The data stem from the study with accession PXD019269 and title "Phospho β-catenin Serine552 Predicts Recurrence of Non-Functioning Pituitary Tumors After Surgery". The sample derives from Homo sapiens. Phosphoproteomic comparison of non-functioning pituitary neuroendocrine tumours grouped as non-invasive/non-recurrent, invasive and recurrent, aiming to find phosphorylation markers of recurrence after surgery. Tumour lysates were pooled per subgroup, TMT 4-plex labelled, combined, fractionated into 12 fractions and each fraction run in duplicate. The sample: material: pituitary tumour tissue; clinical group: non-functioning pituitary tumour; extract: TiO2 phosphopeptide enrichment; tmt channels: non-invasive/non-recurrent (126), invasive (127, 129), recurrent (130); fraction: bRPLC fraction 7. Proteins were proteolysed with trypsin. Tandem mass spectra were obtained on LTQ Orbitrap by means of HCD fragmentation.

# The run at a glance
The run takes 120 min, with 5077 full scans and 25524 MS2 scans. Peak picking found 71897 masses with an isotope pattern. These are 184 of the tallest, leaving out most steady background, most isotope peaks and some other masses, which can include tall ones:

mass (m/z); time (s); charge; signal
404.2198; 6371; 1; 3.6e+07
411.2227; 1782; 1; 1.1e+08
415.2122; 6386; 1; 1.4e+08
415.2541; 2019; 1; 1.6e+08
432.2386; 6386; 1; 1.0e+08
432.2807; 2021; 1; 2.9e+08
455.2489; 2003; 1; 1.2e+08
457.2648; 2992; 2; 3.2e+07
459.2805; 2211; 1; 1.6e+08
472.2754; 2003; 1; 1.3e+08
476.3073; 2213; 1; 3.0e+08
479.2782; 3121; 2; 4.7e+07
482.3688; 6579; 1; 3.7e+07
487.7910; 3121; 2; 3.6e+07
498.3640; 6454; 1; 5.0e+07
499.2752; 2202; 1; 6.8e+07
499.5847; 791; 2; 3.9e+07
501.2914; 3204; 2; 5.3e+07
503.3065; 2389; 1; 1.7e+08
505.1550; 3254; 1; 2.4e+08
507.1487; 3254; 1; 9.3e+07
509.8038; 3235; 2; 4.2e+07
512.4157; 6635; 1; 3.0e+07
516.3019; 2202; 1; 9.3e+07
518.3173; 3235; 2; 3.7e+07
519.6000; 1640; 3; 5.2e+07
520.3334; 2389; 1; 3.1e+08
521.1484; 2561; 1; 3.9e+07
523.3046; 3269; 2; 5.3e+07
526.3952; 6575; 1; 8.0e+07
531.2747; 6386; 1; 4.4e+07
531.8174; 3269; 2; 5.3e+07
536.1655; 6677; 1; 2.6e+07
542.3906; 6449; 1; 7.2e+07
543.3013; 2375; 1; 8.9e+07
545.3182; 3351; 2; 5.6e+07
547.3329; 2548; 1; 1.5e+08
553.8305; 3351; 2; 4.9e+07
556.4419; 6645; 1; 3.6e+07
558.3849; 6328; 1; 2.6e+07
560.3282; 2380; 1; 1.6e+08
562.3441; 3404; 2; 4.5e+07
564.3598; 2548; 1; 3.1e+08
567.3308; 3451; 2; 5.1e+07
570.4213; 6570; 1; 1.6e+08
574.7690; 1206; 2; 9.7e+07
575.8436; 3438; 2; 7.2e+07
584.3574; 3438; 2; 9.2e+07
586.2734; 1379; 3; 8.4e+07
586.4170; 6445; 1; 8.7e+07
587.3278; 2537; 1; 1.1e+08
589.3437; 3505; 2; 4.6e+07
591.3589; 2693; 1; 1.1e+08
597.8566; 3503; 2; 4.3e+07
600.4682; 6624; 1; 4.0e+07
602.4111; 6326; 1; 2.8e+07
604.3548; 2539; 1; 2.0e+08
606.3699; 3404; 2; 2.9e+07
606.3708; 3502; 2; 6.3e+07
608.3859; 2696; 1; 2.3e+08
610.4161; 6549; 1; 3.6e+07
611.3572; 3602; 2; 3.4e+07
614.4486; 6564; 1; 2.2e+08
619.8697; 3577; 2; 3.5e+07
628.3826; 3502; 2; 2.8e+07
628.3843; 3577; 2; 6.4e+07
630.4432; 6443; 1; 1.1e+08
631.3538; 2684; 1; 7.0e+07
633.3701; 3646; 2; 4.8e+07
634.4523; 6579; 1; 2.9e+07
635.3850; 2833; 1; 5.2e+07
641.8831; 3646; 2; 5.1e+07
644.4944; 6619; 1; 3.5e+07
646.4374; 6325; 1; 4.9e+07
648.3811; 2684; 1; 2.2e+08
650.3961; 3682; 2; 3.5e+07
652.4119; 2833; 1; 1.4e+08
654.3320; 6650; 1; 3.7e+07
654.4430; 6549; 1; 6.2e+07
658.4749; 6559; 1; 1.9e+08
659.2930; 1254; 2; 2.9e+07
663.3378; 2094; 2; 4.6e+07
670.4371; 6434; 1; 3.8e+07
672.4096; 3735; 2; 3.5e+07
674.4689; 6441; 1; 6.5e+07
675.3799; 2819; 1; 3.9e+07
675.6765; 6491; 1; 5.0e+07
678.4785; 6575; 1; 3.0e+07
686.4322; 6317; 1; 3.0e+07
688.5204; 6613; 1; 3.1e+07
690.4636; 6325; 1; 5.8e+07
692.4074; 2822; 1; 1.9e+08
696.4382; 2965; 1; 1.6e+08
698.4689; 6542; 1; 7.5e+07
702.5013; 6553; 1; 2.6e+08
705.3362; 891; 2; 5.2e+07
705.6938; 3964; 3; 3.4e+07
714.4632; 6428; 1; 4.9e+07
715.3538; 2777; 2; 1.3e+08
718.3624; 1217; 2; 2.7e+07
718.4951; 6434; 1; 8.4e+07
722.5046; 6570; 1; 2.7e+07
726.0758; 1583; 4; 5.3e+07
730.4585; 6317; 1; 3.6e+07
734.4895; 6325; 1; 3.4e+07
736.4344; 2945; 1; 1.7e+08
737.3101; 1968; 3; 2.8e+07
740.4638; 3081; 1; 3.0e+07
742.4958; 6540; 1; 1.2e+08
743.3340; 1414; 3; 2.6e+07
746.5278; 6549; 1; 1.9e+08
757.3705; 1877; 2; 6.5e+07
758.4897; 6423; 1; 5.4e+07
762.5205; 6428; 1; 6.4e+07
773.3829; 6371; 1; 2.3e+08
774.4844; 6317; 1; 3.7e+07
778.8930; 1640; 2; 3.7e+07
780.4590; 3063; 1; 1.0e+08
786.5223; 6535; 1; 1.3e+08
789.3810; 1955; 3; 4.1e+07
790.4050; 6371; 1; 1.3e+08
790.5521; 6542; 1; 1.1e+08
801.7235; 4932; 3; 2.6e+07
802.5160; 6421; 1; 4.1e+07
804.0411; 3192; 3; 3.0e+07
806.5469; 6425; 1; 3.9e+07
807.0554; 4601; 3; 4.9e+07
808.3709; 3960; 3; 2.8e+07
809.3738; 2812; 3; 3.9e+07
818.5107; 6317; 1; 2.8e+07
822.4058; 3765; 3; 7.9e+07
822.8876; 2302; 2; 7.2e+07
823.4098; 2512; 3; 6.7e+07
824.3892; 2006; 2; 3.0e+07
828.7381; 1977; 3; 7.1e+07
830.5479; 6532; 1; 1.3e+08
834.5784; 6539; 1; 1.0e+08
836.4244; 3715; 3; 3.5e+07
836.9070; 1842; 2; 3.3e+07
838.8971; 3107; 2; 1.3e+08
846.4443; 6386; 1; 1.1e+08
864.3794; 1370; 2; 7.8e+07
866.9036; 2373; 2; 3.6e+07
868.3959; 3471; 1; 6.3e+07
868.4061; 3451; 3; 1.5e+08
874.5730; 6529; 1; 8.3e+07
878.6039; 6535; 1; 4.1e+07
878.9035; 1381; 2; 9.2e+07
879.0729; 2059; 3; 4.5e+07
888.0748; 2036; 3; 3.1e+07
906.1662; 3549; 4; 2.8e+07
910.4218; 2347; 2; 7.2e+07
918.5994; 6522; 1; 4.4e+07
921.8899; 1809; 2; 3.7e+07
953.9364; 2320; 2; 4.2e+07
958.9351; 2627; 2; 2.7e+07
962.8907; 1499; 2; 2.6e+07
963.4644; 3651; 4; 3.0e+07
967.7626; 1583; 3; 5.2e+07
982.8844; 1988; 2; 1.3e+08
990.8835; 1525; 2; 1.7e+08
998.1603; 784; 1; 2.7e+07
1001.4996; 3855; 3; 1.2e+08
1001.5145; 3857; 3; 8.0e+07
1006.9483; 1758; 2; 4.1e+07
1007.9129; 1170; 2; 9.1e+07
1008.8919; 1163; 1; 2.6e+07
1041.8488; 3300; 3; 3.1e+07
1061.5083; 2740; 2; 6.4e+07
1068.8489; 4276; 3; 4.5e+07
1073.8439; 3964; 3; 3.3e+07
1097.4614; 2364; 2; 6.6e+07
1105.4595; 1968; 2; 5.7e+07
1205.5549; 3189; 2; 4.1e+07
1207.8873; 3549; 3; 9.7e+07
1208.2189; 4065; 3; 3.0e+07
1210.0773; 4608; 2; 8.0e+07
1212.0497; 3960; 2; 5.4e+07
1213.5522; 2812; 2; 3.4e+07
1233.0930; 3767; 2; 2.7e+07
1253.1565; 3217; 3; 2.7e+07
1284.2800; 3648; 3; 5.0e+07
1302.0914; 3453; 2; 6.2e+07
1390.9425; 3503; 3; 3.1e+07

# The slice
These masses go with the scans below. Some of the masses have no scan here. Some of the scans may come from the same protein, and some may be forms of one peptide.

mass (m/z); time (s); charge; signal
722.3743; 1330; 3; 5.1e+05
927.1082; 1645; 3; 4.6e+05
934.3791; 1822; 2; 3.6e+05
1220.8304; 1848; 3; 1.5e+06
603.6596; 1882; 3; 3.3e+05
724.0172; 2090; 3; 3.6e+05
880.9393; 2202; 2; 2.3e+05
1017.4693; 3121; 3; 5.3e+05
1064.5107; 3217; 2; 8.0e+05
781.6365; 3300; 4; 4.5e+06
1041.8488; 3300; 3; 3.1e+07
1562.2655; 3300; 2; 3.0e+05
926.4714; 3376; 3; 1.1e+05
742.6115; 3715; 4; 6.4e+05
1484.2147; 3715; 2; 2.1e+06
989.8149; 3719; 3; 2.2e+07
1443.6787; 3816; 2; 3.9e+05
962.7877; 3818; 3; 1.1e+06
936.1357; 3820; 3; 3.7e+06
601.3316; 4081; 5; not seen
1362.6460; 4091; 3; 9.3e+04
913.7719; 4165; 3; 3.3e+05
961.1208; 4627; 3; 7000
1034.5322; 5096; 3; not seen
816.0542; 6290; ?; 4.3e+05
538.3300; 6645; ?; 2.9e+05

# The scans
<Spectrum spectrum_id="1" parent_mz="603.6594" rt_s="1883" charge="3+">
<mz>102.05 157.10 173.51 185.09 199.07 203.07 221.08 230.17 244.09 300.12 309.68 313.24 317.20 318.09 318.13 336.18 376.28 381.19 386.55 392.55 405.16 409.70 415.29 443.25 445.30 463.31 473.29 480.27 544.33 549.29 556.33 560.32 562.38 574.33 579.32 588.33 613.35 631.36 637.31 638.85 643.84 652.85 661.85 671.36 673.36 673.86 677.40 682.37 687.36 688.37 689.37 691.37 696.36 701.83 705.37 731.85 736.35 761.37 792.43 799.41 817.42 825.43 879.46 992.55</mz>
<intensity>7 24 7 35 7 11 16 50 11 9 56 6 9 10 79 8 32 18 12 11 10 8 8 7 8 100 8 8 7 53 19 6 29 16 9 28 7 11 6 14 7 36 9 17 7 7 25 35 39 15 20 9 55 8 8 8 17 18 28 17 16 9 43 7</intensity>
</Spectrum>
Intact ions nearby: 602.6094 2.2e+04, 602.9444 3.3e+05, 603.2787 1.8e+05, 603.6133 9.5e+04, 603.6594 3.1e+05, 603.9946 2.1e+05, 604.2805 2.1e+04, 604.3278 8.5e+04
First choice: ESK(+229.16)DQLSDDVSK(+229.16)
Confidence in the match: 0.99
Could also be: -
Fragment ions: 102.05 (a(1)); 199.07 (b(2)-H2O); 230.17 (cleaved tag); 318.09 (int. SDD); 336.18 (b(4)-H2O 2+); 376.28 (y(1)); 445.30 (y(2)-H2O); 463.31 (y(2)); 556.33 (b(3)-H2O); 560.32 (int. SK(+229.16)D); 562.38 (y(3)); 671.36 (b(4)-H2O); 677.40 (y(4)); 689.37 (b(4)); 792.43 (y(5)); 799.41 (b(5)-H2O); 817.42 (b(5)); 879.46 (y(6)); 992.55 (y(7))

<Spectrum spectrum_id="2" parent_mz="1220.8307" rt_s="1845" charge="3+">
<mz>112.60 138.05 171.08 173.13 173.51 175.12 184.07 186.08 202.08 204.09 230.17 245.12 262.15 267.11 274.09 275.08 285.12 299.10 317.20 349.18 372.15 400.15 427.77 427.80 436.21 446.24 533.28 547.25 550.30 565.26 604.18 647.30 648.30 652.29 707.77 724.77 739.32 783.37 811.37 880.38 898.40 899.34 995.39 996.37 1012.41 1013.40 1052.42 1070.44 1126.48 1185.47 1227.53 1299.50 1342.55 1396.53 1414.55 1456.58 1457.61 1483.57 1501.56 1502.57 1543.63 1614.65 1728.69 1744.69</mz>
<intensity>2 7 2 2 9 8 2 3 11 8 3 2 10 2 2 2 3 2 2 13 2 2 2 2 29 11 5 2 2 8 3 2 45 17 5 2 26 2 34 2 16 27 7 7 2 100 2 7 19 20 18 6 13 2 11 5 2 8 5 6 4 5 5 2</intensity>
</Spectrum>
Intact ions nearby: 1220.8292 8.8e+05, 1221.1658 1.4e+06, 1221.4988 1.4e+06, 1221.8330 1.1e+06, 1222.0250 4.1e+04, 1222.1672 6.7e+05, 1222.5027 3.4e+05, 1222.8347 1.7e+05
First choice: (+229.16)-SESDYSDGDNDSINSTSNSNDTINC(+57.02)SSESSSR
Confidence in the match: 0.99
Could also be: -
Fragment ions: 175.12 (y(1)); 184.07 (int. NS-H2O); 202.08 (int. NS); 230.17 (cleaved tag); 245.12 (y(2)-NH3); 262.15 (y(2)); 275.08 (int. NC(+57.02)); 317.20 (b(1)); 349.18 (y(3)); 436.21 (y(4)); 446.24 (b(2)); 533.28 (b(3)); 547.25 (y(5)-H2O); 565.26 (y(5)); 648.30 (b(4)); 652.29 (y(6)); 739.32 (y(7)); 783.37 (a(5)); 811.37 (b(5)); 880.38 (b(6)-H2O); 898.40 (b(6)); 899.34 (y(8)); 995.39 (y(9)-H2O); 996.37 (y(9)-NH3); 1013.40 (y(9)); 1070.44 (b(8)); 1126.48 (y(10)); 1185.47 (b(9)); 1227.53 (y(11)); 1299.50 (b(10)); 1342.55 (y(12)); 1396.53 (b(11)-H2O); 1414.55 (b(11)); 1456.58 (y(13)); 1483.57 (b(12)-H2O); 1501.56 (b(12)); 1502.57 (b(12) 13C); 1543.63 (y(14)); 1614.65 (b(13)); 1728.69 (b(14)); 1744.69 (y(16))

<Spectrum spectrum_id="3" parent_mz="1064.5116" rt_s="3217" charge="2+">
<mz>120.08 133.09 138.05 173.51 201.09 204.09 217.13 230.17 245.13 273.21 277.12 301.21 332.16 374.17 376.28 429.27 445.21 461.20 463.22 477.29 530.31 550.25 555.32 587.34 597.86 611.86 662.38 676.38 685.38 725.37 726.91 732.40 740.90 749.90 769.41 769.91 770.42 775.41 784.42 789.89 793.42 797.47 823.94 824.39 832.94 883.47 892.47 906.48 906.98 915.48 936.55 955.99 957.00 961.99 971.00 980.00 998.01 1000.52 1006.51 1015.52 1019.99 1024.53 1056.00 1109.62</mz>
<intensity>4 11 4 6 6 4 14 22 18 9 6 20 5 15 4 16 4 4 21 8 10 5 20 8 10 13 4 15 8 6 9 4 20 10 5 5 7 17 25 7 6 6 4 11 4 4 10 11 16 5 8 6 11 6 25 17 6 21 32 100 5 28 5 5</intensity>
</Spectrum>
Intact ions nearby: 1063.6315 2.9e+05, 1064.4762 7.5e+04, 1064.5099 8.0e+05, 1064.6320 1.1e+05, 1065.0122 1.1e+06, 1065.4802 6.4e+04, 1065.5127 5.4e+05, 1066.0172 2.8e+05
First choice: (+229.16)-AQTGPLRSS(+79.97)LEESPFEA
Confidence in the match: 0.70
Could also be: (+229.16)-AQTGPLRS(+79.97)SLEESPFEA (0.30)
Positional isomers that this scan does not fully resolve.
Fragment ions, taking the likeliest candidate: 120.08 (imm. F); 201.09 (y(2)-H2O); 217.13 (int. PF-CO); 230.17 (cleaved tag); 245.13 (int. PF); 273.21 (a(1)); 277.12 (int. FE); 301.21 (b(1)); 332.16 (int. SPF); 374.17 (int. PFE); 429.27 (b(2)); 445.21 (y(4)-H2O); 461.20 (int. ESPF); 463.22 (y(4)); 530.31 (b(3)); 550.25 (y(5)); 555.32 (b(9)-H3PO4 2+); 587.34 (b(4)); 611.86 (b(10)-H3PO4 2+); 676.38 (b(11)-H3PO4 2+); 725.37 (b(11) 2+); 740.90 (b(12)-H3PO4 2+); 784.42 (b(13)-H3PO4 2+); 789.89 (b(12) 2+); 797.47 (b(6)); 824.39 (b(13)-H2O 2+); 832.94 (b(14)-H3PO4 2+); 906.48 (b(15)-H3PO4 2+); 906.98 (b(15)-H3PO4 2+ 13C); 936.55 (b(7)-NH3); 971.00 (b(16)-H3PO4 2+); 1015.52 (parent-H3PO4 2+); 1019.99 (b(16) 2+); 1056.00 (parent-NH3 2+); 1109.62 (b(9)-H3PO4)

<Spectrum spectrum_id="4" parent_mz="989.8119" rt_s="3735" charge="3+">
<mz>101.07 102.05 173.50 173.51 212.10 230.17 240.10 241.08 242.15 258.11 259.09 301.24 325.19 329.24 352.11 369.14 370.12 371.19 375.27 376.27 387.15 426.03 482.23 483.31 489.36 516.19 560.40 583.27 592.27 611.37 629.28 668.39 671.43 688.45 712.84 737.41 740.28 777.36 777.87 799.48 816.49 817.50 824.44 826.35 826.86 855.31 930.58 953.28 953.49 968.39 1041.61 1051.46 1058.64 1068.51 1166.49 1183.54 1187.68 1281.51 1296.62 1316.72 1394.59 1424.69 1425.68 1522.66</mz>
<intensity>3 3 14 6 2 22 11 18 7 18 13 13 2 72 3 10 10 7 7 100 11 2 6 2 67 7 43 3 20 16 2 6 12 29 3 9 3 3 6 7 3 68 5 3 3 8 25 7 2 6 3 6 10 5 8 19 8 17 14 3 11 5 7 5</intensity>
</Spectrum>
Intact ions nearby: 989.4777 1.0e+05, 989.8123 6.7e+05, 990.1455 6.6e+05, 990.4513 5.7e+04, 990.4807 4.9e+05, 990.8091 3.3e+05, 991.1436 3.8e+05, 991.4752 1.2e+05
First choice: (+229.16)-VPGQGS(+79.97)SEDDLQEEEQIEQAIK(+229.16)
Confidence in the match: 0.70
Could also be: (+229.16)-VPGQGSS(+79.97)EDDLQEEEQIEQAIK(+229.16) (0.25)
Positional isomers that this scan does not fully resolve.
Fragment ions, taking the likeliest candidate: 101.07 (imm. Q); 102.05 (imm. E); 230.17 (cleaved tag); 240.10 (int. QE-H2O); 241.08 (int. EE-H2O); 242.15 (int. LQ); 258.11 (int. QE); 259.09 (int. EE); 301.24 (a(1)); 329.24 (b(1)); 369.14 (int. QEE-H2O); 371.19 (int. LQE); 376.27 (y(1)); 387.15 (int. QEE); 483.31 (b(3)); 489.36 (y(2)); 516.19 (int. QEEE); 560.40 (y(3)); 611.37 (b(4)); 668.39 (b(5)); 671.43 (y(4)-NH3); 688.45 (y(4)); 737.41 (b(6)-H3PO4); 799.48 (y(5)-H2O); 817.50 (y(5)); 824.44 (b(7)-H3PO4); 930.58 (y(6)); 953.49 (b(8)-H3PO4); 1041.61 (y(7)-NH3); 1051.46 (b(8)); 1058.64 (y(7)); 1068.51 (b(9)-H3PO4); 1166.49 (b(9)); 1183.54 (b(10)-H3PO4); 1187.68 (y(8)); 1281.51 (b(10)); 1296.62 (b(11)-H3PO4); 1316.72 (y(9)); 1394.59 (b(11)); 1424.69 (b(12)-H3PO4); 1425.68 (b(12)-H3PO4 13C); 1522.66 (b(12))

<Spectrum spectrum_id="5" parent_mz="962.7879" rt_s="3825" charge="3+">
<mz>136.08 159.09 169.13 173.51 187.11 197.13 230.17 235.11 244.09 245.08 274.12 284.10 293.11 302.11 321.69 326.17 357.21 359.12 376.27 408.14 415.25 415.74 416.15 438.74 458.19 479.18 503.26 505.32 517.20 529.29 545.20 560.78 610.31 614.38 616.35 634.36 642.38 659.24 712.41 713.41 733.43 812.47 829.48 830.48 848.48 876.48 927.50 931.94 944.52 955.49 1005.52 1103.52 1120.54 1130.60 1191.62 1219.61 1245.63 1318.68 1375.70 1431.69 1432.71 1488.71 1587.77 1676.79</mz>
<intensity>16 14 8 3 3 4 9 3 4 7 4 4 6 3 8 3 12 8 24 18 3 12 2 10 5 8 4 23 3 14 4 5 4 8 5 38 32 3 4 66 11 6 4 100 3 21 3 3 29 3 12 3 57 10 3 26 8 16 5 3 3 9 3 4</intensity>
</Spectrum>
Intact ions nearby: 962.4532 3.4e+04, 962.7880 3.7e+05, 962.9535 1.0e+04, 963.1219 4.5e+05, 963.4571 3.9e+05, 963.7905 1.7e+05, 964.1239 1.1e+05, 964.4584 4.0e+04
First choice: (+229.16)-ANNIAY(+79.97)EDVVGGEDWNPVEEK(+229.16)
Confidence in the match: 0.99
Could also be: -
Fragment ions: 136.08 (imm. Y); 159.09 (imm. W); 169.13 (int. PV-CO); 197.13 (int. PV); 230.17 (cleaved tag); 244.09 (int. GGE); 245.08 (int. ED); 274.12 (int. DW-CO); 302.11 (int. DW); 326.17 (int. PVE); 359.12 (int. GGED); 376.27 (y(1)); 415.25 (b(2)); 415.74 (y(5) 2+); 416.15 (int. DWN); 505.32 (y(2)); 529.29 (b(3)); 545.20 (int. EDWN); 614.38 (a(4)); 616.35 (y(3)-H2O); 634.36 (y(3)); 642.38 (b(4)); 713.41 (b(5)); 733.43 (y(4)); 812.47 (y(5)-H2O); 830.48 (y(5)); 927.50 (y(6)-NH3); 944.52 (y(6)); 1130.60 (y(7)); 1245.63 (y(8)); 1431.69 (y(10)); 1488.71 (y(11)); 1587.77 (y(12))

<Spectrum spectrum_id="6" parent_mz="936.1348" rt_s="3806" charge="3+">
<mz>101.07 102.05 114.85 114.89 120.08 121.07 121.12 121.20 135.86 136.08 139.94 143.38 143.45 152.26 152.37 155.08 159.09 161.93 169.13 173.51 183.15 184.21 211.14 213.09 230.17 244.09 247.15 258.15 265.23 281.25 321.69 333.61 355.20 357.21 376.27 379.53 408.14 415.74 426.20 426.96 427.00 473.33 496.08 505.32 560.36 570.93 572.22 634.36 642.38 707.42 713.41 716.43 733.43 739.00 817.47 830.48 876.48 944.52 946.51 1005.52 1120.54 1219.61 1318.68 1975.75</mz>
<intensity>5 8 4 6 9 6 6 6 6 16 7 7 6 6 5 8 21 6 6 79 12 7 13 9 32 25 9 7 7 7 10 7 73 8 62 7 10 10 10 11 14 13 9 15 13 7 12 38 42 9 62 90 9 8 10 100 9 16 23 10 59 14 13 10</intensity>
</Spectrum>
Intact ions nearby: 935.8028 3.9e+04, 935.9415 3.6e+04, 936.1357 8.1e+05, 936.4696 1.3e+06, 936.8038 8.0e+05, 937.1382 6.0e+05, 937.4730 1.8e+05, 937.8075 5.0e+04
Relative to scan 5, this peptide measures about 79.96 Da lighter. Recurring here: that scan's b(5), y(1), y(2), y(3), y(4), y(5), y(5) 2+ and y(6).
First choice: (+229.16)-ANNIAYEDVVGGEDWNPVEEK(+229.16)
Confidence in the match: 0.99
Could also be: -
Fragment ions: 102.05 (imm. E); 136.08 (imm. Y); 159.09 (imm. W); 230.17 (cleaved tag); 244.09 (int. GGE); 376.27 (y(1)); 408.14 (int. YED); 415.74 (y(5) 2+); 505.32 (y(2)); 634.36 (y(3)); 642.38 (b(4)); 713.41 (b(5)); 733.43 (y(4)); 830.48 (y(5)); 876.48 (b(6)); 944.52 (y(6)); 1005.52 (b(7)); 1120.54 (b(8)); 1219.61 (b(9)); 1318.68 (b(10))

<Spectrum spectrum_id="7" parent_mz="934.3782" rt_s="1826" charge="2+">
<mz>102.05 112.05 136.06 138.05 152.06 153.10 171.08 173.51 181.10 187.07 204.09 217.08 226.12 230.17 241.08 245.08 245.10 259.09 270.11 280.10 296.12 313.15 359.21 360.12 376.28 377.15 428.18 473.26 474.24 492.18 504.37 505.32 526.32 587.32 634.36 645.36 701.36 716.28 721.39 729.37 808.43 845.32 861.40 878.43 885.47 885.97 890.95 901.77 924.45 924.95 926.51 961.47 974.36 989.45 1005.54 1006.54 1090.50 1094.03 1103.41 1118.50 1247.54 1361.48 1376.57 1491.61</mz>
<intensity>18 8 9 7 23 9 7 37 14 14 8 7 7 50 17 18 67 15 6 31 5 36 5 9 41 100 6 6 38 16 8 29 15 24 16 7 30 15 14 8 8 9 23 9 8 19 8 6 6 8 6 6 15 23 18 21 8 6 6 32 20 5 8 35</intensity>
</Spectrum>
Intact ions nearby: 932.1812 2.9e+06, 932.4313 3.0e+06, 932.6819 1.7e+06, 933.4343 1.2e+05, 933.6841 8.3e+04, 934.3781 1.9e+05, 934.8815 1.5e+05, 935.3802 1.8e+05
First choice: (+229.16)-EDLNC(+57.02)QEEEDPM(+15.99)N
Confidence in the match: 0.98
Could also be: -
Fragment ions: 102.05 (imm. E); 230.17 (cleaved tag); 280.10 (y(2)); 313.15 (y(3)-CH4SO); 359.21 (b(1)); 360.12 (y(3)-NH3); 377.15 (y(3)); 428.18 (y(4)-CH4SO); 474.24 (b(2)); 492.18 (y(4)); 587.32 (b(3)); 701.36 (b(4)); 861.40 (b(5)); 989.45 (b(6)); 1090.50 (a(7)); 1118.50 (b(7)); 1247.54 (b(8)); 1376.57 (b(9)); 1491.61 (b(10))

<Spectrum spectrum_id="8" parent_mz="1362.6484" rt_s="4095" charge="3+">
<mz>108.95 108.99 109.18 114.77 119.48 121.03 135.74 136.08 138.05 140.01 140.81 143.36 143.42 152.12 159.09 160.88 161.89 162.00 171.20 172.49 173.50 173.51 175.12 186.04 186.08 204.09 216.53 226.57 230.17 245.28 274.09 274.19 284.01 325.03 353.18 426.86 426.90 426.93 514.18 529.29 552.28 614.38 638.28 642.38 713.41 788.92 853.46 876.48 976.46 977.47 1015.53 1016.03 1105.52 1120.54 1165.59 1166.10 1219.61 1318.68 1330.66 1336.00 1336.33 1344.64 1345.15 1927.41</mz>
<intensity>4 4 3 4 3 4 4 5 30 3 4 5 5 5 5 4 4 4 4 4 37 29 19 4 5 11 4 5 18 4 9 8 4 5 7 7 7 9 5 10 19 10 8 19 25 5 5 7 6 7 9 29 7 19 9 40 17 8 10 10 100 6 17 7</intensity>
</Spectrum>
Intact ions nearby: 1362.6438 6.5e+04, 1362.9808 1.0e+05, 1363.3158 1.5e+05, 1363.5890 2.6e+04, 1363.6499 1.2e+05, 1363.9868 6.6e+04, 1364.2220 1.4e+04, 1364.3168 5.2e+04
Compared with scan 5, the neutral mass is about 1199.58 Da heavier. Recurring here: scan 5's b(3), b(4) and b(5).
First choice: (+229.16)-ANNIAYEDVVGGEDWNPVEEK(+229.16)IES(+79.97)QTQEEVR
Confidence in the match: 0.60
Could also be: (+229.16)-ANNIAYEDVVGGEDWNPVEEK(+229.16)IESQT(+79.97)QEEVR (0.30)
Positional isomers that this scan does not fully resolve.
Fragment ions, taking the likeliest candidate: 136.08 (imm. Y); 159.09 (imm. W); 175.12 (y(1)); 230.17 (cleaved tag); 274.19 (y(2)); 529.29 (b(3)); 614.38 (a(4)); 642.38 (b(4)); 713.41 (b(5)); 876.48 (b(6)); 1120.54 (b(8)); 1219.61 (b(9)); 1318.68 (b(10))

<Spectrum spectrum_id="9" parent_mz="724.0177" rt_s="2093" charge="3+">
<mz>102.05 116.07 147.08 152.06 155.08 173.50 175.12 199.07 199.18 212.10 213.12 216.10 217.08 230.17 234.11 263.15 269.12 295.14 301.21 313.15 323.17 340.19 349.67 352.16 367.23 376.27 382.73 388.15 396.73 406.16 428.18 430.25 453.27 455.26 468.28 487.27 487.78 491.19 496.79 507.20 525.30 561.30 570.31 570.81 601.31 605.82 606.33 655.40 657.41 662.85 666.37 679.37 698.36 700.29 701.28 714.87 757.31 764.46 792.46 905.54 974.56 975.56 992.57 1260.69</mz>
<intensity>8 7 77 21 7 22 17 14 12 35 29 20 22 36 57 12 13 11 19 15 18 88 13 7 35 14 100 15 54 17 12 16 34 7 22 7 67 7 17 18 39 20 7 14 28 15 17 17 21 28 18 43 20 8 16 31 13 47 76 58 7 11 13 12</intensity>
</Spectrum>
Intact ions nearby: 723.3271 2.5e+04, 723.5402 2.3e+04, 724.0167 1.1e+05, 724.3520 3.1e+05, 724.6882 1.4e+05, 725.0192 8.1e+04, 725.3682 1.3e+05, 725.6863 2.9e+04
First choice: (+229.16)-HTGPGLLSMANQGQNTNNS
Confidence in the match: 0.50
Could also be: -
Fragment ions: 212.10 (int. GPG); 230.17 (cleaved tag); 263.15 (b(3) 2+); 313.15 (int. TGPG); 340.19 (b(5) 2+); 367.23 (b(1)); 396.73 (b(6) 2+); 453.27 (b(7) 2+); 468.28 (b(2)); 487.78 (b(8)-H2O 2+); 496.79 (b(8) 2+); 525.30 (b(3)); 679.37 (b(5)); 764.46 (a(6)); 792.46 (b(6)); 905.54 (b(7)); 974.56 (b(8)-H2O); 992.57 (b(8))

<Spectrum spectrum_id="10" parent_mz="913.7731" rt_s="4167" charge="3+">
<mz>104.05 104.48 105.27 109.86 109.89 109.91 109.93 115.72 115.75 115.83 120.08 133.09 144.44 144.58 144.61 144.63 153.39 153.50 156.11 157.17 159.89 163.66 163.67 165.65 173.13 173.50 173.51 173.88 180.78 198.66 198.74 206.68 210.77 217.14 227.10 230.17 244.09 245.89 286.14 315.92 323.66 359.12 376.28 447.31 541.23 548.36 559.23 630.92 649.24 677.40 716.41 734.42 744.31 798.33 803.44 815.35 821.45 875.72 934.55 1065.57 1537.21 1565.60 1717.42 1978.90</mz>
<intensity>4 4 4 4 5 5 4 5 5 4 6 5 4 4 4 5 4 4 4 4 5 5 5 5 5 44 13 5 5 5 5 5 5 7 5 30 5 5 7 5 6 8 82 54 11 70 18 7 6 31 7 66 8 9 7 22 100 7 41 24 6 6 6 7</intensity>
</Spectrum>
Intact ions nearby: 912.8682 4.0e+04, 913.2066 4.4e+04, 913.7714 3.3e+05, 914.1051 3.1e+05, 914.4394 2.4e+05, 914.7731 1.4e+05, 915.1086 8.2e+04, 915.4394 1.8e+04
First choice: AEGSDVANAVLDGADC(+57.02)IM(+15.99)LSGETAK(+229.16)
Confidence in the match: 0.90
Could also be: -
Fragment ions: 104.05 (imm. M); 230.17 (cleaved tag); 244.09 (int. DGA); 286.14 (int. DVA); 359.12 (int. DGAD); 376.28 (y(1)); 447.31 (y(2)); 541.23 (b(6)-H2O); 548.36 (y(3)); 559.23 (b(6)); 677.40 (y(4)); 716.41 (y(5)-H2O); 734.42 (y(5)); 744.31 (b(8)); 798.33 (b(9)-NH3); 803.44 (y(6)-H2O); 815.35 (b(9)); 821.45 (y(6)); 934.55 (y(7))

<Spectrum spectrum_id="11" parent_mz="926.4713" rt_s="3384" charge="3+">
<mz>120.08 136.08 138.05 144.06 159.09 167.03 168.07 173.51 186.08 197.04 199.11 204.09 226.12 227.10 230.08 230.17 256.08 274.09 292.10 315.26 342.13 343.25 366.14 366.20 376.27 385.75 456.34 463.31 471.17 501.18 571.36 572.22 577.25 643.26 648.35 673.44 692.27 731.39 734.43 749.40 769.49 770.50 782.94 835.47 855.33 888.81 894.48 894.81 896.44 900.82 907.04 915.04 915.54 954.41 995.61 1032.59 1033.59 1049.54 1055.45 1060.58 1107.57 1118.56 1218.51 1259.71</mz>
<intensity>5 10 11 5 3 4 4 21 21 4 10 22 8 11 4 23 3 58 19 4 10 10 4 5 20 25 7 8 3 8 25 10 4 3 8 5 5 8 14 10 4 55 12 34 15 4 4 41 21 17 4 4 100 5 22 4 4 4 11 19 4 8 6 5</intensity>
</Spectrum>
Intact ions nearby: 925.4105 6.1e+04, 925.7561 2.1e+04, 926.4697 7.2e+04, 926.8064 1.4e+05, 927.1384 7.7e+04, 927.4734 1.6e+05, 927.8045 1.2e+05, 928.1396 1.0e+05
First choice: (+229.16)-ILDYTPQPPLSK(+229.16) + O-linked sugar of composition HexNAc1Hex1NeuAc2 (+947.323 Da) (site open)
Confidence in the match: 0.90
Could also be: -
Fragment ions: 136.08 (imm. Y); 138.05 (HexNAc fragment oxonium); 144.06 (HexNAc fragment oxonium); 168.07 (HexNAc-2H2O oxonium); 186.08 (HexNAc-H2O oxonium); 199.11 (int. TP); 204.09 (HexNAc oxonium); 226.12 (int. PQ); 230.17 (cleaved tag); 274.09 (NeuAc-H2O oxonium); 292.10 (NeuAc oxonium); 315.26 (a(1)); 343.25 (b(1)); 366.14 (HexHexNAc oxonium); 376.27 (y(1)); 385.75 (y(5) 2+); 456.34 (b(2)); 463.31 (y(2)); 571.36 (b(3)); 673.44 (y(4)); 734.43 (b(4)); 770.50 (y(5)); 835.47 (b(5)); 915.54 (Y0 2+); 995.61 (y(7)); 1032.59 (a(7)); 1033.59 (a(7) 13C); 1060.58 (b(7)); 1259.71 (y(9))

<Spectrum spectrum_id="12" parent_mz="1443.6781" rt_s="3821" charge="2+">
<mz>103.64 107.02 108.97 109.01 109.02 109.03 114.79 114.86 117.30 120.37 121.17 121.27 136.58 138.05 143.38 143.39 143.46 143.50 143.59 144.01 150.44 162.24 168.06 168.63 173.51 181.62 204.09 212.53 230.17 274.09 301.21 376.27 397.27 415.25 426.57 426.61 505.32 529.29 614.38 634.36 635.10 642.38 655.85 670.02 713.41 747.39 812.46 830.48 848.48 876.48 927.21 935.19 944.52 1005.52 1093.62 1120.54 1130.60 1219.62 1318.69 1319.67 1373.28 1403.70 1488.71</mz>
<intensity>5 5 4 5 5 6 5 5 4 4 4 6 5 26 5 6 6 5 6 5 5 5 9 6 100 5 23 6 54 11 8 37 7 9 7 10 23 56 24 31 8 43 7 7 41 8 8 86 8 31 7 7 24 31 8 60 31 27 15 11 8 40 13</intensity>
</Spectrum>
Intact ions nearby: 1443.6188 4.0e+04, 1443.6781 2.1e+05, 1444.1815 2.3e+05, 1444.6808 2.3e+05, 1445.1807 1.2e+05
Same neutral mass as scan 5, at another charge and at about the same time. The peaks in common include that scan's b(5), y(1), y(2), y(3), y(5), y(6), y(7) and y(11).
First choice: (+229.16)-ANNIAY(+79.97)EDVVGGEDWNPVEEK(+229.16)
Confidence in the match: 0.99
Could also be: -
Fragment ions: 230.17 (cleaved tag); 301.21 (b(1)); 376.27 (y(1)); 415.25 (b(2)); 505.32 (y(2)); 529.29 (b(3)); 614.38 (a(4)); 634.36 (y(3)); 642.38 (b(4)); 713.41 (b(5)); 830.48 (y(5)); 944.52 (y(6)); 1130.60 (y(7)); 1488.71 (y(11))

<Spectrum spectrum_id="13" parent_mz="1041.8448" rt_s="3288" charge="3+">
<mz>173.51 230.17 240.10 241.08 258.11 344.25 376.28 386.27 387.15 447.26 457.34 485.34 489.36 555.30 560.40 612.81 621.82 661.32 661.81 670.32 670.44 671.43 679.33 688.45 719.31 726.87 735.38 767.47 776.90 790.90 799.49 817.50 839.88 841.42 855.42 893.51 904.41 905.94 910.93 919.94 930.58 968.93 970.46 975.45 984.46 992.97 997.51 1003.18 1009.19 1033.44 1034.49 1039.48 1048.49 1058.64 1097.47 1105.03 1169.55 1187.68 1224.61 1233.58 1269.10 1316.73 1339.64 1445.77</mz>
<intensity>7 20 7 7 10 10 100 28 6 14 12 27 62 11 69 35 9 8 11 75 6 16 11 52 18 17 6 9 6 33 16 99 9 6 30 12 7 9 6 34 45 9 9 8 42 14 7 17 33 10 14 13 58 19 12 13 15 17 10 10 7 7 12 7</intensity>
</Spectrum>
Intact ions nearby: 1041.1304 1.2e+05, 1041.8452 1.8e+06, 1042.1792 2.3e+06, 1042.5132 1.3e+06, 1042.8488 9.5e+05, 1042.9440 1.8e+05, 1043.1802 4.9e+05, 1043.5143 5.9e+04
First choice: (+229.16)-RVPGQGS(+79.97)SEDDLQEEEQIEQAIK(+229.16)
Confidence in the match: 0.98
Could also be: -
Fragment ions: 230.17 (cleaved tag); 240.10 (int. QE-H2O); 258.11 (int. QE); 376.28 (y(1)); 386.27 (b(1)); 387.15 (int. QEE); 447.26 (b(7)-H3PO4 2+); 457.34 (a(2)); 485.34 (b(2)); 489.36 (y(2)); 555.30 (b(9)-H3PO4 2+); 560.40 (y(3)); 612.81 (b(10)-H3PO4 2+); 661.81 (b(10) 2+); 670.32 (b(11)-H3PO4 2+); 670.44 (y(4)-H2O); 671.43 (y(4)-NH3); 688.45 (y(4)); 719.31 (b(11) 2+); 726.87 (b(12)-H3PO4 2+); 767.47 (b(5)); 790.90 (b(13)-H3PO4 2+); 799.49 (y(5)-H2O); 817.50 (y(5)); 839.88 (b(13) 2+); 855.42 (b(14)-H3PO4 2+); 893.51 (b(7)-H3PO4); 904.41 (b(14) 2+); 919.94 (b(15)-H3PO4 2+); 930.58 (y(6)); 968.93 (b(15) 2+); 984.46 (b(16)-H3PO4 2+); 1009.19 (parent-H3PO4 3+); 1033.44 (b(16) 2+); 1048.49 (b(17)-H3PO4 2+); 1058.64 (y(7)); 1097.47 (b(17) 2+); 1105.03 (b(18)-H3PO4 2+); 1169.55 (b(19)-H3PO4 2+); 1187.68 (y(8)); 1224.61 (b(10)-H3PO4); 1233.58 (b(20)-H3PO4 2+); 1269.10 (b(21)-H3PO4 2+); 1316.73 (y(9)); 1339.64 (b(11)-H3PO4); 1445.77 (y(10))

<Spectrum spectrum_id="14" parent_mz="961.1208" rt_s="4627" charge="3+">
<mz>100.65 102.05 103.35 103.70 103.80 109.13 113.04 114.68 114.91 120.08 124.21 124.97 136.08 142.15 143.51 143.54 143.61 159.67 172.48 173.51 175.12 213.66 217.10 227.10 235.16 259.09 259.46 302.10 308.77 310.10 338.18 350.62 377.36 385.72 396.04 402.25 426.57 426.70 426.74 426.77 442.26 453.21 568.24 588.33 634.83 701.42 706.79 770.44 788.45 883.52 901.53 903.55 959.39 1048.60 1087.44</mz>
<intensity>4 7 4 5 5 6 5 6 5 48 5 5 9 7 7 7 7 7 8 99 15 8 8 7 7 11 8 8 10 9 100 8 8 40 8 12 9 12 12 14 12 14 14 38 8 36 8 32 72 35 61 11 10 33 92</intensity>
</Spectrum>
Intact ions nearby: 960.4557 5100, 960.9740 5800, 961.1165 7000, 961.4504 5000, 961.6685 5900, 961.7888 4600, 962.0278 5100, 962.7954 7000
First choice: (+229.16)-ATWLSLFSSEESNLGANNYDDYR
Confidence in the match: 0.99
Could also be: -
Fragment ions: 102.05 (imm. E); 120.08 (imm. F); 136.08 (imm. Y); 175.12 (y(1)); 259.09 (int. EE); 338.18 (y(2)); 402.25 (b(2)); 453.21 (y(3)); 568.24 (y(4)); 588.33 (b(3)); 701.42 (b(4)); 770.44 (b(5)-H2O); 788.45 (b(5)); 883.52 (b(6)-H2O); 901.53 (b(6)); 959.39 (y(7)); 1048.60 (b(7)); 1087.44 (y(9))

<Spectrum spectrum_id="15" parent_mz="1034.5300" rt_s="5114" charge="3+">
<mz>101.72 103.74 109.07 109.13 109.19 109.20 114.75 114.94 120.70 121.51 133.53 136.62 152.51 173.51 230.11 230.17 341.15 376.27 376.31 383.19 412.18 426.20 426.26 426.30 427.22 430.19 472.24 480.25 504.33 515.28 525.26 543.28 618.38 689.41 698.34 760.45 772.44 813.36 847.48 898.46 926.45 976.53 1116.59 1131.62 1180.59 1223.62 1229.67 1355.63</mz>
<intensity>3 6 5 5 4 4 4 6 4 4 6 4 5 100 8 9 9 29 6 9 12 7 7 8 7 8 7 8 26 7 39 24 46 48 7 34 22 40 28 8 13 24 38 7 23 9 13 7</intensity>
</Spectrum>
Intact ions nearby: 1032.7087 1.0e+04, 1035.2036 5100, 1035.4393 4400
First choice: AGTEALPDGLSVEDILNLLGM(+15.99)ESAANQK(+229.16)
Confidence in the match: 0.90
Could also be: -
Fragment ions: 230.11 (b(3)); 230.17 (cleaved tag); 341.15 (b(4)-H2O); 376.27 (y(1)); 383.19 (int. LPDG); 412.18 (b(5)-H2O); 430.19 (b(5)); 504.33 (y(2)); 515.28 (a(6)); 525.26 (b(6)-H2O); 543.28 (b(6)); 618.38 (y(3)); 689.41 (y(4)); 760.45 (y(5)); 847.48 (y(6)); 976.53 (y(7)); 1180.59 (y(9)); 1355.63 (b(14))

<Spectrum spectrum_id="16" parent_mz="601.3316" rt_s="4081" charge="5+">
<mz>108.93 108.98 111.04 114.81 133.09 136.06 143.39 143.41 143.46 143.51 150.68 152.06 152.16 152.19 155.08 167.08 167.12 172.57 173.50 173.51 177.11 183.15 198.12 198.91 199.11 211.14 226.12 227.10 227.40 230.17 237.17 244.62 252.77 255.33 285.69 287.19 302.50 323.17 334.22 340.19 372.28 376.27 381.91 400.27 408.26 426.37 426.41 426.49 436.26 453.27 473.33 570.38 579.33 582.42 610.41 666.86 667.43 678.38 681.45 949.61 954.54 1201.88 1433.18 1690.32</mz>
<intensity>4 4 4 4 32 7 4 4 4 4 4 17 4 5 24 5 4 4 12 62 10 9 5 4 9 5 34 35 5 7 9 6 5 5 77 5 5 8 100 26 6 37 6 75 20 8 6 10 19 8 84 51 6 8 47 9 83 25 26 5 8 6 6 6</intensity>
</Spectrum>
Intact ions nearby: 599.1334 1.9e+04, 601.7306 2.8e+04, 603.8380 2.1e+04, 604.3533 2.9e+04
First choice: (+229.16)-GIPLATGDTS(+79.97)PEPELLPGAPLPPPK(+229.16)
Confidence in the match: 0.75
Could also be: (+229.16)-GIPLATGDT(+79.97)SPEPELLPGAPLPPPK(+229.16) (0.10)
Positional isomers that this scan does not fully resolve.
Fragment ions, taking the likeliest candidate: 155.08 (int. PG); 183.15 (int. IP-CO); 199.11 (int. PE-CO); 211.14 (int. IP); 226.12 (int. PGA); 227.10 (int. PE); 230.17 (cleaved tag); 237.17 (y(2) 2+); 285.69 (y(3) 2+); 287.19 (b(1)); 323.17 (int. PGAP); 334.22 (y(4) 2+); 340.19 (int. PEL); 372.28 (a(2)); 376.27 (y(1)); 400.27 (b(2)); 436.26 (int. PGAPL); 453.27 (int. PELL); 473.33 (y(2)); 570.38 (y(3)); 582.42 (a(4)); 610.41 (b(4)); 667.43 (y(4)); 681.45 (b(5)); 954.54 (b(8))

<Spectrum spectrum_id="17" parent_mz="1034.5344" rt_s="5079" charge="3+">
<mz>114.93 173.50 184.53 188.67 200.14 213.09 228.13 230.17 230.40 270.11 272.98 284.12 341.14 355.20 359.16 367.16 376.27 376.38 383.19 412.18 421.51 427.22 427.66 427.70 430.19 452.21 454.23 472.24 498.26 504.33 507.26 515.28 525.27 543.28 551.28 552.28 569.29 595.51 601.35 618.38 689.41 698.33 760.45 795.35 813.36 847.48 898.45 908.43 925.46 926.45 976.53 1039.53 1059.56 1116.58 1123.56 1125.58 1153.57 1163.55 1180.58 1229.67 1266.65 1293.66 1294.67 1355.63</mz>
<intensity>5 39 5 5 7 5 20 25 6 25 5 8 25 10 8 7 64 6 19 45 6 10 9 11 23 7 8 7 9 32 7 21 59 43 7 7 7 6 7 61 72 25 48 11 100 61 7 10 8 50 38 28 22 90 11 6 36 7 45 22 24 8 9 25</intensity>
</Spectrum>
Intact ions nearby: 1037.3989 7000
The same precursor as scan 15. Shared peaks include scan 15's y(1), y(2), y(3), y(4), y(5), y(6), y(7) and y(9).
First choice: AGTEALPDGLSVEDILNLLGM(+15.99)ESAANQK(+229.16)
Confidence in the match: 0.99
Could also be: -
Fragment ions: 200.14 (int. LN-CO); 213.09 (int. PD); 228.13 (int. LN); 230.17 (cleaved tag); 270.11 (int. PDG); 341.14 (b(4)-H2O); 359.16 (b(4)); 376.27 (y(1)); 383.19 (int. LPDG); 412.18 (b(5)-H2O); 430.19 (b(5)); 504.33 (y(2)); 515.28 (a(6)); 525.27 (b(6)-H2O); 543.28 (b(6)); 569.29 (int. PDGLSV); 601.35 (y(3)-NH3); 618.38 (y(3)); 689.41 (y(4)); 760.45 (y(5)); 847.48 (y(6)); 925.46 (b(10)); 976.53 (y(7)); 1059.56 (y(8)-CH4SO); 1116.58 (y(9)-CH4SO); 1123.56 (y(8)); 1163.55 (y(9)-NH3); 1180.58 (y(9)); 1229.67 (y(10)-CH4SO); 1293.66 (y(10)); 1294.67 (y(10) 13C); 1355.63 (b(14))

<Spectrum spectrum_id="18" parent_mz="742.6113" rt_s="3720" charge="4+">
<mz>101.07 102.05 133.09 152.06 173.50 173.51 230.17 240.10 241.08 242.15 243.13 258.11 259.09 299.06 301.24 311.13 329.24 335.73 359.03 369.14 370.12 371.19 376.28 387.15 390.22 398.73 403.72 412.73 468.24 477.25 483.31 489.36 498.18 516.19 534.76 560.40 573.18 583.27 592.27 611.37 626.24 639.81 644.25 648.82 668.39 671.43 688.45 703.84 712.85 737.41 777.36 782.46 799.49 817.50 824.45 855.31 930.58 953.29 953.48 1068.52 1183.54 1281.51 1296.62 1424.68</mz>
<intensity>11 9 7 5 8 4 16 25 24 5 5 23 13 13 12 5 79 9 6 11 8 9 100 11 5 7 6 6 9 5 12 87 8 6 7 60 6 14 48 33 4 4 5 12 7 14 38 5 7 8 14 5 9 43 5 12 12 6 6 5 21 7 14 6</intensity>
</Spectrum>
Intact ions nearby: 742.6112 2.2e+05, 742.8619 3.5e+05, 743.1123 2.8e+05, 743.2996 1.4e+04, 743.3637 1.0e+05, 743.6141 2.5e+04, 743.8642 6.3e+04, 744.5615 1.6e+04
Relative to scan 13, the neutral mass is about 156.10 Da lighter. The peaks in common include scan 13's y(1), y(2), y(3), y(4), y(5) and y(6). Moved by the same mass: that scan's b(2) to 329.24 (b(1) here), b(5) to 611.37 (b(4) here).
First choice: (+229.16)-VPGQGS(+79.97)SEDDLQEEEQIEQAIK(+229.16)
Confidence in the match: 0.70
Could also be: (+229.16)-VPGQGSS(+79.97)EDDLQEEEQIEQAIK(+229.16) (0.25)
Positional isomers that this scan does not fully resolve.
Fragment ions, taking the likeliest candidate: 101.07 (imm. Q); 102.05 (imm. E); 230.17 (cleaved tag); 240.10 (int. QE-H2O); 241.08 (int. EE-H2O); 242.15 (int. LQ); 243.13 (int. IE); 258.11 (int. QE); 259.09 (int. EE); 301.24 (a(1)); 329.24 (b(1)); 369.14 (int. QEE-H2O); 371.19 (int. LQE); 376.28 (y(1)); 387.15 (int. QEE); 483.31 (b(3)); 489.36 (y(2)); 516.19 (int. QEEE); 560.40 (y(3)); 611.37 (b(4)); 668.39 (b(5)); 671.43 (y(4)-NH3); 688.45 (y(4)); 737.41 (b(6)-H3PO4); 799.49 (y(5)-H2O); 817.50 (y(5)); 824.45 (b(7)-H3PO4); 930.58 (y(6)); 953.48 (b(8)-H3PO4); 1068.52 (b(9)-H3PO4); 1183.54 (b(10)-H3PO4); 1281.51 (b(10)); 1296.62 (b(11)-H3PO4); 1424.68 (b(12)-H3PO4)

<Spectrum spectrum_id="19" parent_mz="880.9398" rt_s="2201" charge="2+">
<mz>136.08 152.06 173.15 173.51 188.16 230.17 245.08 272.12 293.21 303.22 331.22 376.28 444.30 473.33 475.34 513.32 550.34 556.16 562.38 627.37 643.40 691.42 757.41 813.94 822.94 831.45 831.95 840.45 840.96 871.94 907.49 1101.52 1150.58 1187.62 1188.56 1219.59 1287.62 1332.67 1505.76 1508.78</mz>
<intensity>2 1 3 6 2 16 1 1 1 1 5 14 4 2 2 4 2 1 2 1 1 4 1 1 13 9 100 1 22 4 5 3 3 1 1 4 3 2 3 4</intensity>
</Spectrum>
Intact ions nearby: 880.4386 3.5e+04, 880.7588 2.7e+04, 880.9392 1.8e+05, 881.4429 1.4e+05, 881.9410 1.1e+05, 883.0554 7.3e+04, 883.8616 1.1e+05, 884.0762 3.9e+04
First choice: (+229.16)-TLS(+79.97)NESEESVK(+229.16)
Confidence in the match: 0.99
Could also be: -
Fragment ions: 230.17 (cleaved tag); 303.22 (a(1)); 331.22 (b(1)); 376.28 (y(1)); 444.30 (b(2)); 475.34 (y(2)); 513.32 (b(3)-H3PO4); 562.38 (y(3)); 627.37 (b(4)-H3PO4); 691.42 (y(4)); 831.95 (parent-H3PO4 2+); 871.94 (parent-H2O 2+); 907.49 (y(6)); 1101.52 (b(8)-H3PO4); 1150.58 (y(8)); 1188.56 (b(9)-H3PO4); 1219.59 (y(9)-H3PO4); 1287.62 (b(10)-H3PO4); 1332.67 (y(10)-H3PO4)

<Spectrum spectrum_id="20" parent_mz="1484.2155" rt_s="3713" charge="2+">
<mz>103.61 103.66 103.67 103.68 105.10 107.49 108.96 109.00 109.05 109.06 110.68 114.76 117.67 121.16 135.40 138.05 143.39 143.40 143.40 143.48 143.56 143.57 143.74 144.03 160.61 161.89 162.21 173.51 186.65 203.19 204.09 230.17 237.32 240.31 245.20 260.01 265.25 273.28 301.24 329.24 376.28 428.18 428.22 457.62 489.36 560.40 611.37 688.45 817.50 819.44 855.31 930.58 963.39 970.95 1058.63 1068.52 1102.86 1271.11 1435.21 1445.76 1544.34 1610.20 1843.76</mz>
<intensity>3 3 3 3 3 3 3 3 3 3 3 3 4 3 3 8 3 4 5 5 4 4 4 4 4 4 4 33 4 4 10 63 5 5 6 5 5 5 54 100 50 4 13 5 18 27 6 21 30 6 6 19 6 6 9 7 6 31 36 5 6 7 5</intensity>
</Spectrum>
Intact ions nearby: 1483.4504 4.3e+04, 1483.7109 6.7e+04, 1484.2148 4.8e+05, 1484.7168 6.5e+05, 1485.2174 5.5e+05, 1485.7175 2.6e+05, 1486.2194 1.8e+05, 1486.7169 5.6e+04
Against scan 13, the neutral mass is about 156.10 Da lighter. The peaks in common include scan 13's y(1), y(2), y(3), y(4), y(5), y(6), y(7) and y(10). Moved by the same mass: that scan's b(2) to 329.24 (b(1) here), b(5) to 611.37 (b(4) here).
First choice: (+229.16)-VPGQGS(+79.97)SEDDLQEEEQIEQAIK(+229.16)
Confidence in the match: 0.50
Could also be: (+229.16)-VPGQGSS(+79.97)EDDLQEEEQIEQAIK(+229.16) (0.45)
Positional isomers that this scan does not fully resolve.
Fragment ions, taking the likeliest candidate: 230.17 (cleaved tag); 301.24 (a(1)); 329.24 (b(1)); 376.28 (y(1)); 489.36 (y(2)); 560.40 (y(3)); 611.37 (b(4)); 688.45 (y(4)); 817.50 (y(5)); 930.58 (y(6)); 1058.63 (y(7)); 1068.52 (b(9)-H3PO4); 1271.11 (y(21)-H3PO4 2+); 1435.21 (parent-H3PO4 2+); 1445.76 (y(10))

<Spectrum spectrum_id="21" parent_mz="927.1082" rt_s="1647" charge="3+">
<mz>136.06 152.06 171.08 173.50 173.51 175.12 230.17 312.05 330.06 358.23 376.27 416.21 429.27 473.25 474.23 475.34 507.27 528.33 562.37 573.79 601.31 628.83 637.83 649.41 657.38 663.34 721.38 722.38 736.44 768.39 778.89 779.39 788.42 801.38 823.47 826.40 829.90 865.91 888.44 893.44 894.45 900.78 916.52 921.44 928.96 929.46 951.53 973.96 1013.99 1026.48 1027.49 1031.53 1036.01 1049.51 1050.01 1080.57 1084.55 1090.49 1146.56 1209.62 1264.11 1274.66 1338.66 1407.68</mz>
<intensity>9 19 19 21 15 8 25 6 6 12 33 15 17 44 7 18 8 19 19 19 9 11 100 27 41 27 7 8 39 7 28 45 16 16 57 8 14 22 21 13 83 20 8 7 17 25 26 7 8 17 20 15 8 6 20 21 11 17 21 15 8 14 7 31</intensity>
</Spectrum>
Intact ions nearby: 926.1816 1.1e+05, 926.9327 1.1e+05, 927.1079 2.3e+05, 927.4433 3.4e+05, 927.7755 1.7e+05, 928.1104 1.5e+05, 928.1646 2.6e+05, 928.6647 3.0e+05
First choice: (+229.16)-HSMDPPTFTFN(+0.98)FNNEPWVRGR
Confidence in the match: 0.35
Could also be: -
Fragment ions: 175.12 (y(1)); 628.83 (y(10)-H2O 2+); 637.83 (y(10) 2+); 894.45 (b(6)); 1274.66 (y(10))

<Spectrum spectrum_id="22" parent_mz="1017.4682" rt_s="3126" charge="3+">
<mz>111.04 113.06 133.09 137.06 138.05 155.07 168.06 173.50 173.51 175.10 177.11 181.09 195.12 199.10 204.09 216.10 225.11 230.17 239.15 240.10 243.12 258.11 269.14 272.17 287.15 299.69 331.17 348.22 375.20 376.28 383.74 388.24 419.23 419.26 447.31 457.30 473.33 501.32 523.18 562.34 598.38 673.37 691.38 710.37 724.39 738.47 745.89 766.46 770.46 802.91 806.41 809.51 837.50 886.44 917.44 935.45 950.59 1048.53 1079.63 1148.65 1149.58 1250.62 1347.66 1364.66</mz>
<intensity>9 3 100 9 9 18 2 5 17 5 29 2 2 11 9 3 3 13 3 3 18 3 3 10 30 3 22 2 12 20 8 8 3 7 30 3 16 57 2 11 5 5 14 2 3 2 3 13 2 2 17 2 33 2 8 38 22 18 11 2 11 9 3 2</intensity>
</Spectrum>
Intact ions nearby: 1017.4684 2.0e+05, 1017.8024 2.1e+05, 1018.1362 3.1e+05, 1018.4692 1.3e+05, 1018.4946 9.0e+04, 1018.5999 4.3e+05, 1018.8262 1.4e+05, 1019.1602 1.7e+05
First choice: (+229.16)-GTLPPAALES(+79.97)S(+79.97)DSANTTIEDEDAK(+229.16)
Confidence in the match: 0.40
Could also be: (+229.16)-GTLPPAALES(+79.97)SDS(+79.97)ANTTIEDEDAK(+229.16) (0.35); (+229.16)-GTLPPAALESS(+79.97)DS(+79.97)ANTTIEDEDAK(+229.16) (0.20)
Positional isomers that this scan does not fully resolve.
Fragment ions, taking the likeliest candidate: 216.10 (int. NT); 230.17 (cleaved tag); 376.28 (y(1)); 388.24 (b(2)); 447.31 (y(2)); 473.33 (a(3)); 501.32 (b(3)); 562.34 (y(3)); 598.38 (b(4)); 673.37 (y(4)-H2O); 691.38 (y(4)); 738.47 (a(6)); 766.46 (b(6)); 806.41 (y(5)); 809.51 (a(7)); 837.50 (b(7)); 917.44 (y(6)-H2O); 935.45 (y(6)); 950.59 (b(8)); 1048.53 (y(7)); 1079.63 (b(9)); 1148.65 (b(10)-H3PO4); 1149.58 (y(8)); 1250.62 (y(9))

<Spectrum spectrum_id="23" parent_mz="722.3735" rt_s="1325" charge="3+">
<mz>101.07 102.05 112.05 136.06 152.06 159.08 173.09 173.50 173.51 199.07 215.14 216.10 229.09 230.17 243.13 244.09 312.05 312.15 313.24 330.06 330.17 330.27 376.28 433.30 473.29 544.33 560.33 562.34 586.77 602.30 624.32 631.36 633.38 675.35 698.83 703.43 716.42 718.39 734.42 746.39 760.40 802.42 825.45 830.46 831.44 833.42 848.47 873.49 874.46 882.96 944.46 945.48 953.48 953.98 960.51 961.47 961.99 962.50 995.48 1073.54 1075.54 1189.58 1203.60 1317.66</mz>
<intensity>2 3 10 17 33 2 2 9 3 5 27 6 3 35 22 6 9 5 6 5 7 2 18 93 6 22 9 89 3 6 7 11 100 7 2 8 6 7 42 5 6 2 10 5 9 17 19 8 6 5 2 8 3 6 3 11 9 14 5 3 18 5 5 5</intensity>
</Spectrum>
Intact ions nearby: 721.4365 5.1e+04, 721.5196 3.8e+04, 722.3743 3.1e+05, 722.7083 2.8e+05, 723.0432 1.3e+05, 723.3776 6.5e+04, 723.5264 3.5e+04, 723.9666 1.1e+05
First choice: LESADK(+229.16)SDQNNTAEGK(+229.16)
Confidence in the match: 0.99
Could also be: -
Fragment ions: 101.07 (imm. Q); 102.05 (imm. E); 159.08 (int. SA); 173.09 (int. TA); 215.14 (a(2)); 216.10 (int. NT); 229.09 (int. NN); 230.17 (cleaved tag); 243.13 (b(2)); 244.09 (int. DQ); 312.15 (b(3)-H2O); 330.17 (b(3)); 376.28 (y(1)); 433.30 (y(2)); 473.29 (int. DK(+229.16)); 544.33 (y(3)-H2O); 560.33 (int. DK(+229.16)S); 562.34 (y(3)); 602.30 (b(9) 2+); 631.36 (int. SADK(+229.16)); 633.38 (y(4)); 675.35 (int. DK(+229.16)SD); 716.42 (y(5)-H2O); 734.42 (y(5)); 825.45 (y(11) 2+); 830.46 (y(6)-H2O); 831.44 (y(6)-NH3); 848.47 (y(6)); 873.49 (b(6)); 882.96 (y(12) 2+); 945.48 (y(7)-NH3); 953.48 (y(14)-NH3 2+); 960.51 (b(7)); 961.99 (y(14) 2+); 962.50 (y(7)); 1073.54 (y(8)-NH3); 1075.54 (b(8)); 1203.60 (b(9)); 1317.66 (b(10))

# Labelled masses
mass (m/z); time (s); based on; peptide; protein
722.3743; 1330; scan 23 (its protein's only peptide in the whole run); LESADK(+229.16)SDQNNTAEGK(+229.16); THUMPD1 (rests on one peptide)
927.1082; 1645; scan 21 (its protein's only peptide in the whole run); (+229.16)-HSMDPPTFTFN(+0.98)FNNEPWVRGR (only a guess); APOBEC3G, if the peptide is right (rests on one peptide)
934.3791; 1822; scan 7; (+229.16)-EDLNC(+57.02)QEEEDPM(+15.99)N; EIF3G
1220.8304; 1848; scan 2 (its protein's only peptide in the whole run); (+229.16)-SESDYSDGDNDSINSTSNSNDTINC(+57.02)SSESSSR; IQSEC1 (rests on one peptide)
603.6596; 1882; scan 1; ESK(+229.16)DQLSDDVSK(+229.16); SCG2
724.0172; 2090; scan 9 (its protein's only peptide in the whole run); (+229.16)-HTGPGLLSMANQGQNTNNS (only a guess); RANBP2, if the peptide is right (rests on one peptide)
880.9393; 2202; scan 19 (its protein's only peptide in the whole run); (+229.16)-TLS(+79.97)NESEESVK(+229.16); KDM2B (rests on one peptide)
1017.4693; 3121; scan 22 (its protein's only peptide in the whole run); (+229.16)-GTLPPAALES(+79.97)S(+79.97)DSANTTIEDEDAK(+229.16) (site uncertain); CAMK2B (rests on one peptide)
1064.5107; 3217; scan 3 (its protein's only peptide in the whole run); (+229.16)-AQTGPLRSS(+79.97)LEESPFEA (site uncertain); MDP1 (rests on one peptide)
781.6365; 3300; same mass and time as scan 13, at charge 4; (+229.16)-RVPGQGS(+79.97)SEDDLQEEEQIEQAIK(+229.16); SCG2
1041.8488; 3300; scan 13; (+229.16)-RVPGQGS(+79.97)SEDDLQEEEQIEQAIK(+229.16); SCG2
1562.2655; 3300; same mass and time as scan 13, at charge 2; (+229.16)-RVPGQGS(+79.97)SEDDLQEEEQIEQAIK(+229.16); SCG2
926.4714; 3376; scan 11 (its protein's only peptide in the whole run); (+229.16)-ILDYTPQPPLSK(+229.16) and O-linked sugar of composition HexNAc1Hex1NeuAc2 (+947.323 Da), position not fixed by the fragments; SLC24A2 (rests on one peptide)
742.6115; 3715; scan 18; (+229.16)-VPGQGS(+79.97)SEDDLQEEEQIEQAIK(+229.16) (site uncertain); SCG2
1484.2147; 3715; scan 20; (+229.16)-VPGQGS(+79.97)SEDDLQEEEQIEQAIK(+229.16) (site uncertain); SCG2
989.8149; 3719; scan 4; (+229.16)-VPGQGS(+79.97)SEDDLQEEEQIEQAIK(+229.16) (site uncertain); SCG2
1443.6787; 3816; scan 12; (+229.16)-ANNIAY(+79.97)EDVVGGEDWNPVEEK(+229.16); SCG2
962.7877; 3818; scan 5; (+229.16)-ANNIAY(+79.97)EDVVGGEDWNPVEEK(+229.16); SCG2
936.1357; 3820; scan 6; (+229.16)-ANNIAYEDVVGGEDWNPVEEK(+229.16); SCG2
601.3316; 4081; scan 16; (+229.16)-GIPLATGDTS(+79.97)PEPELLPGAPLPPPK(+229.16) (site uncertain); EIF3G
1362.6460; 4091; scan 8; (+229.16)-ANNIAYEDVVGGEDWNPVEEK(+229.16)IES(+79.97)QTQEEVR (site uncertain); SCG2
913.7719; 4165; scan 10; AEGSDVANAVLDGADC(+57.02)IM(+15.99)LSGETAK(+229.16); PKM
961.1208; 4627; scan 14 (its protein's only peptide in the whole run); (+229.16)-ATWLSLFSSEESNLGANNYDDYR; VTN (rests on one peptide)
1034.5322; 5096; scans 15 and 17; AGTEALPDGLSVEDILNLLGM(+15.99)ESAANQK(+229.16); SCG2
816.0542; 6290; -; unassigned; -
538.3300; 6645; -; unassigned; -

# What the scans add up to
- Scans 1, 4, 5, 6, 8, 12, 13, 15, 17, 18 and 20: 6 peptides of Secretogranin-2 (SCG2, P13521). These scans cover residues 236-266, 298-309, 422-449 and 526-548 of its 617 residues.
- Scans 7 and 16: 2 peptides of Eukaryotic translation initiation factor 3 subunit G (EIF3G, O75821). These scans cover residues 33-57 and 135-147 of its 320 residues.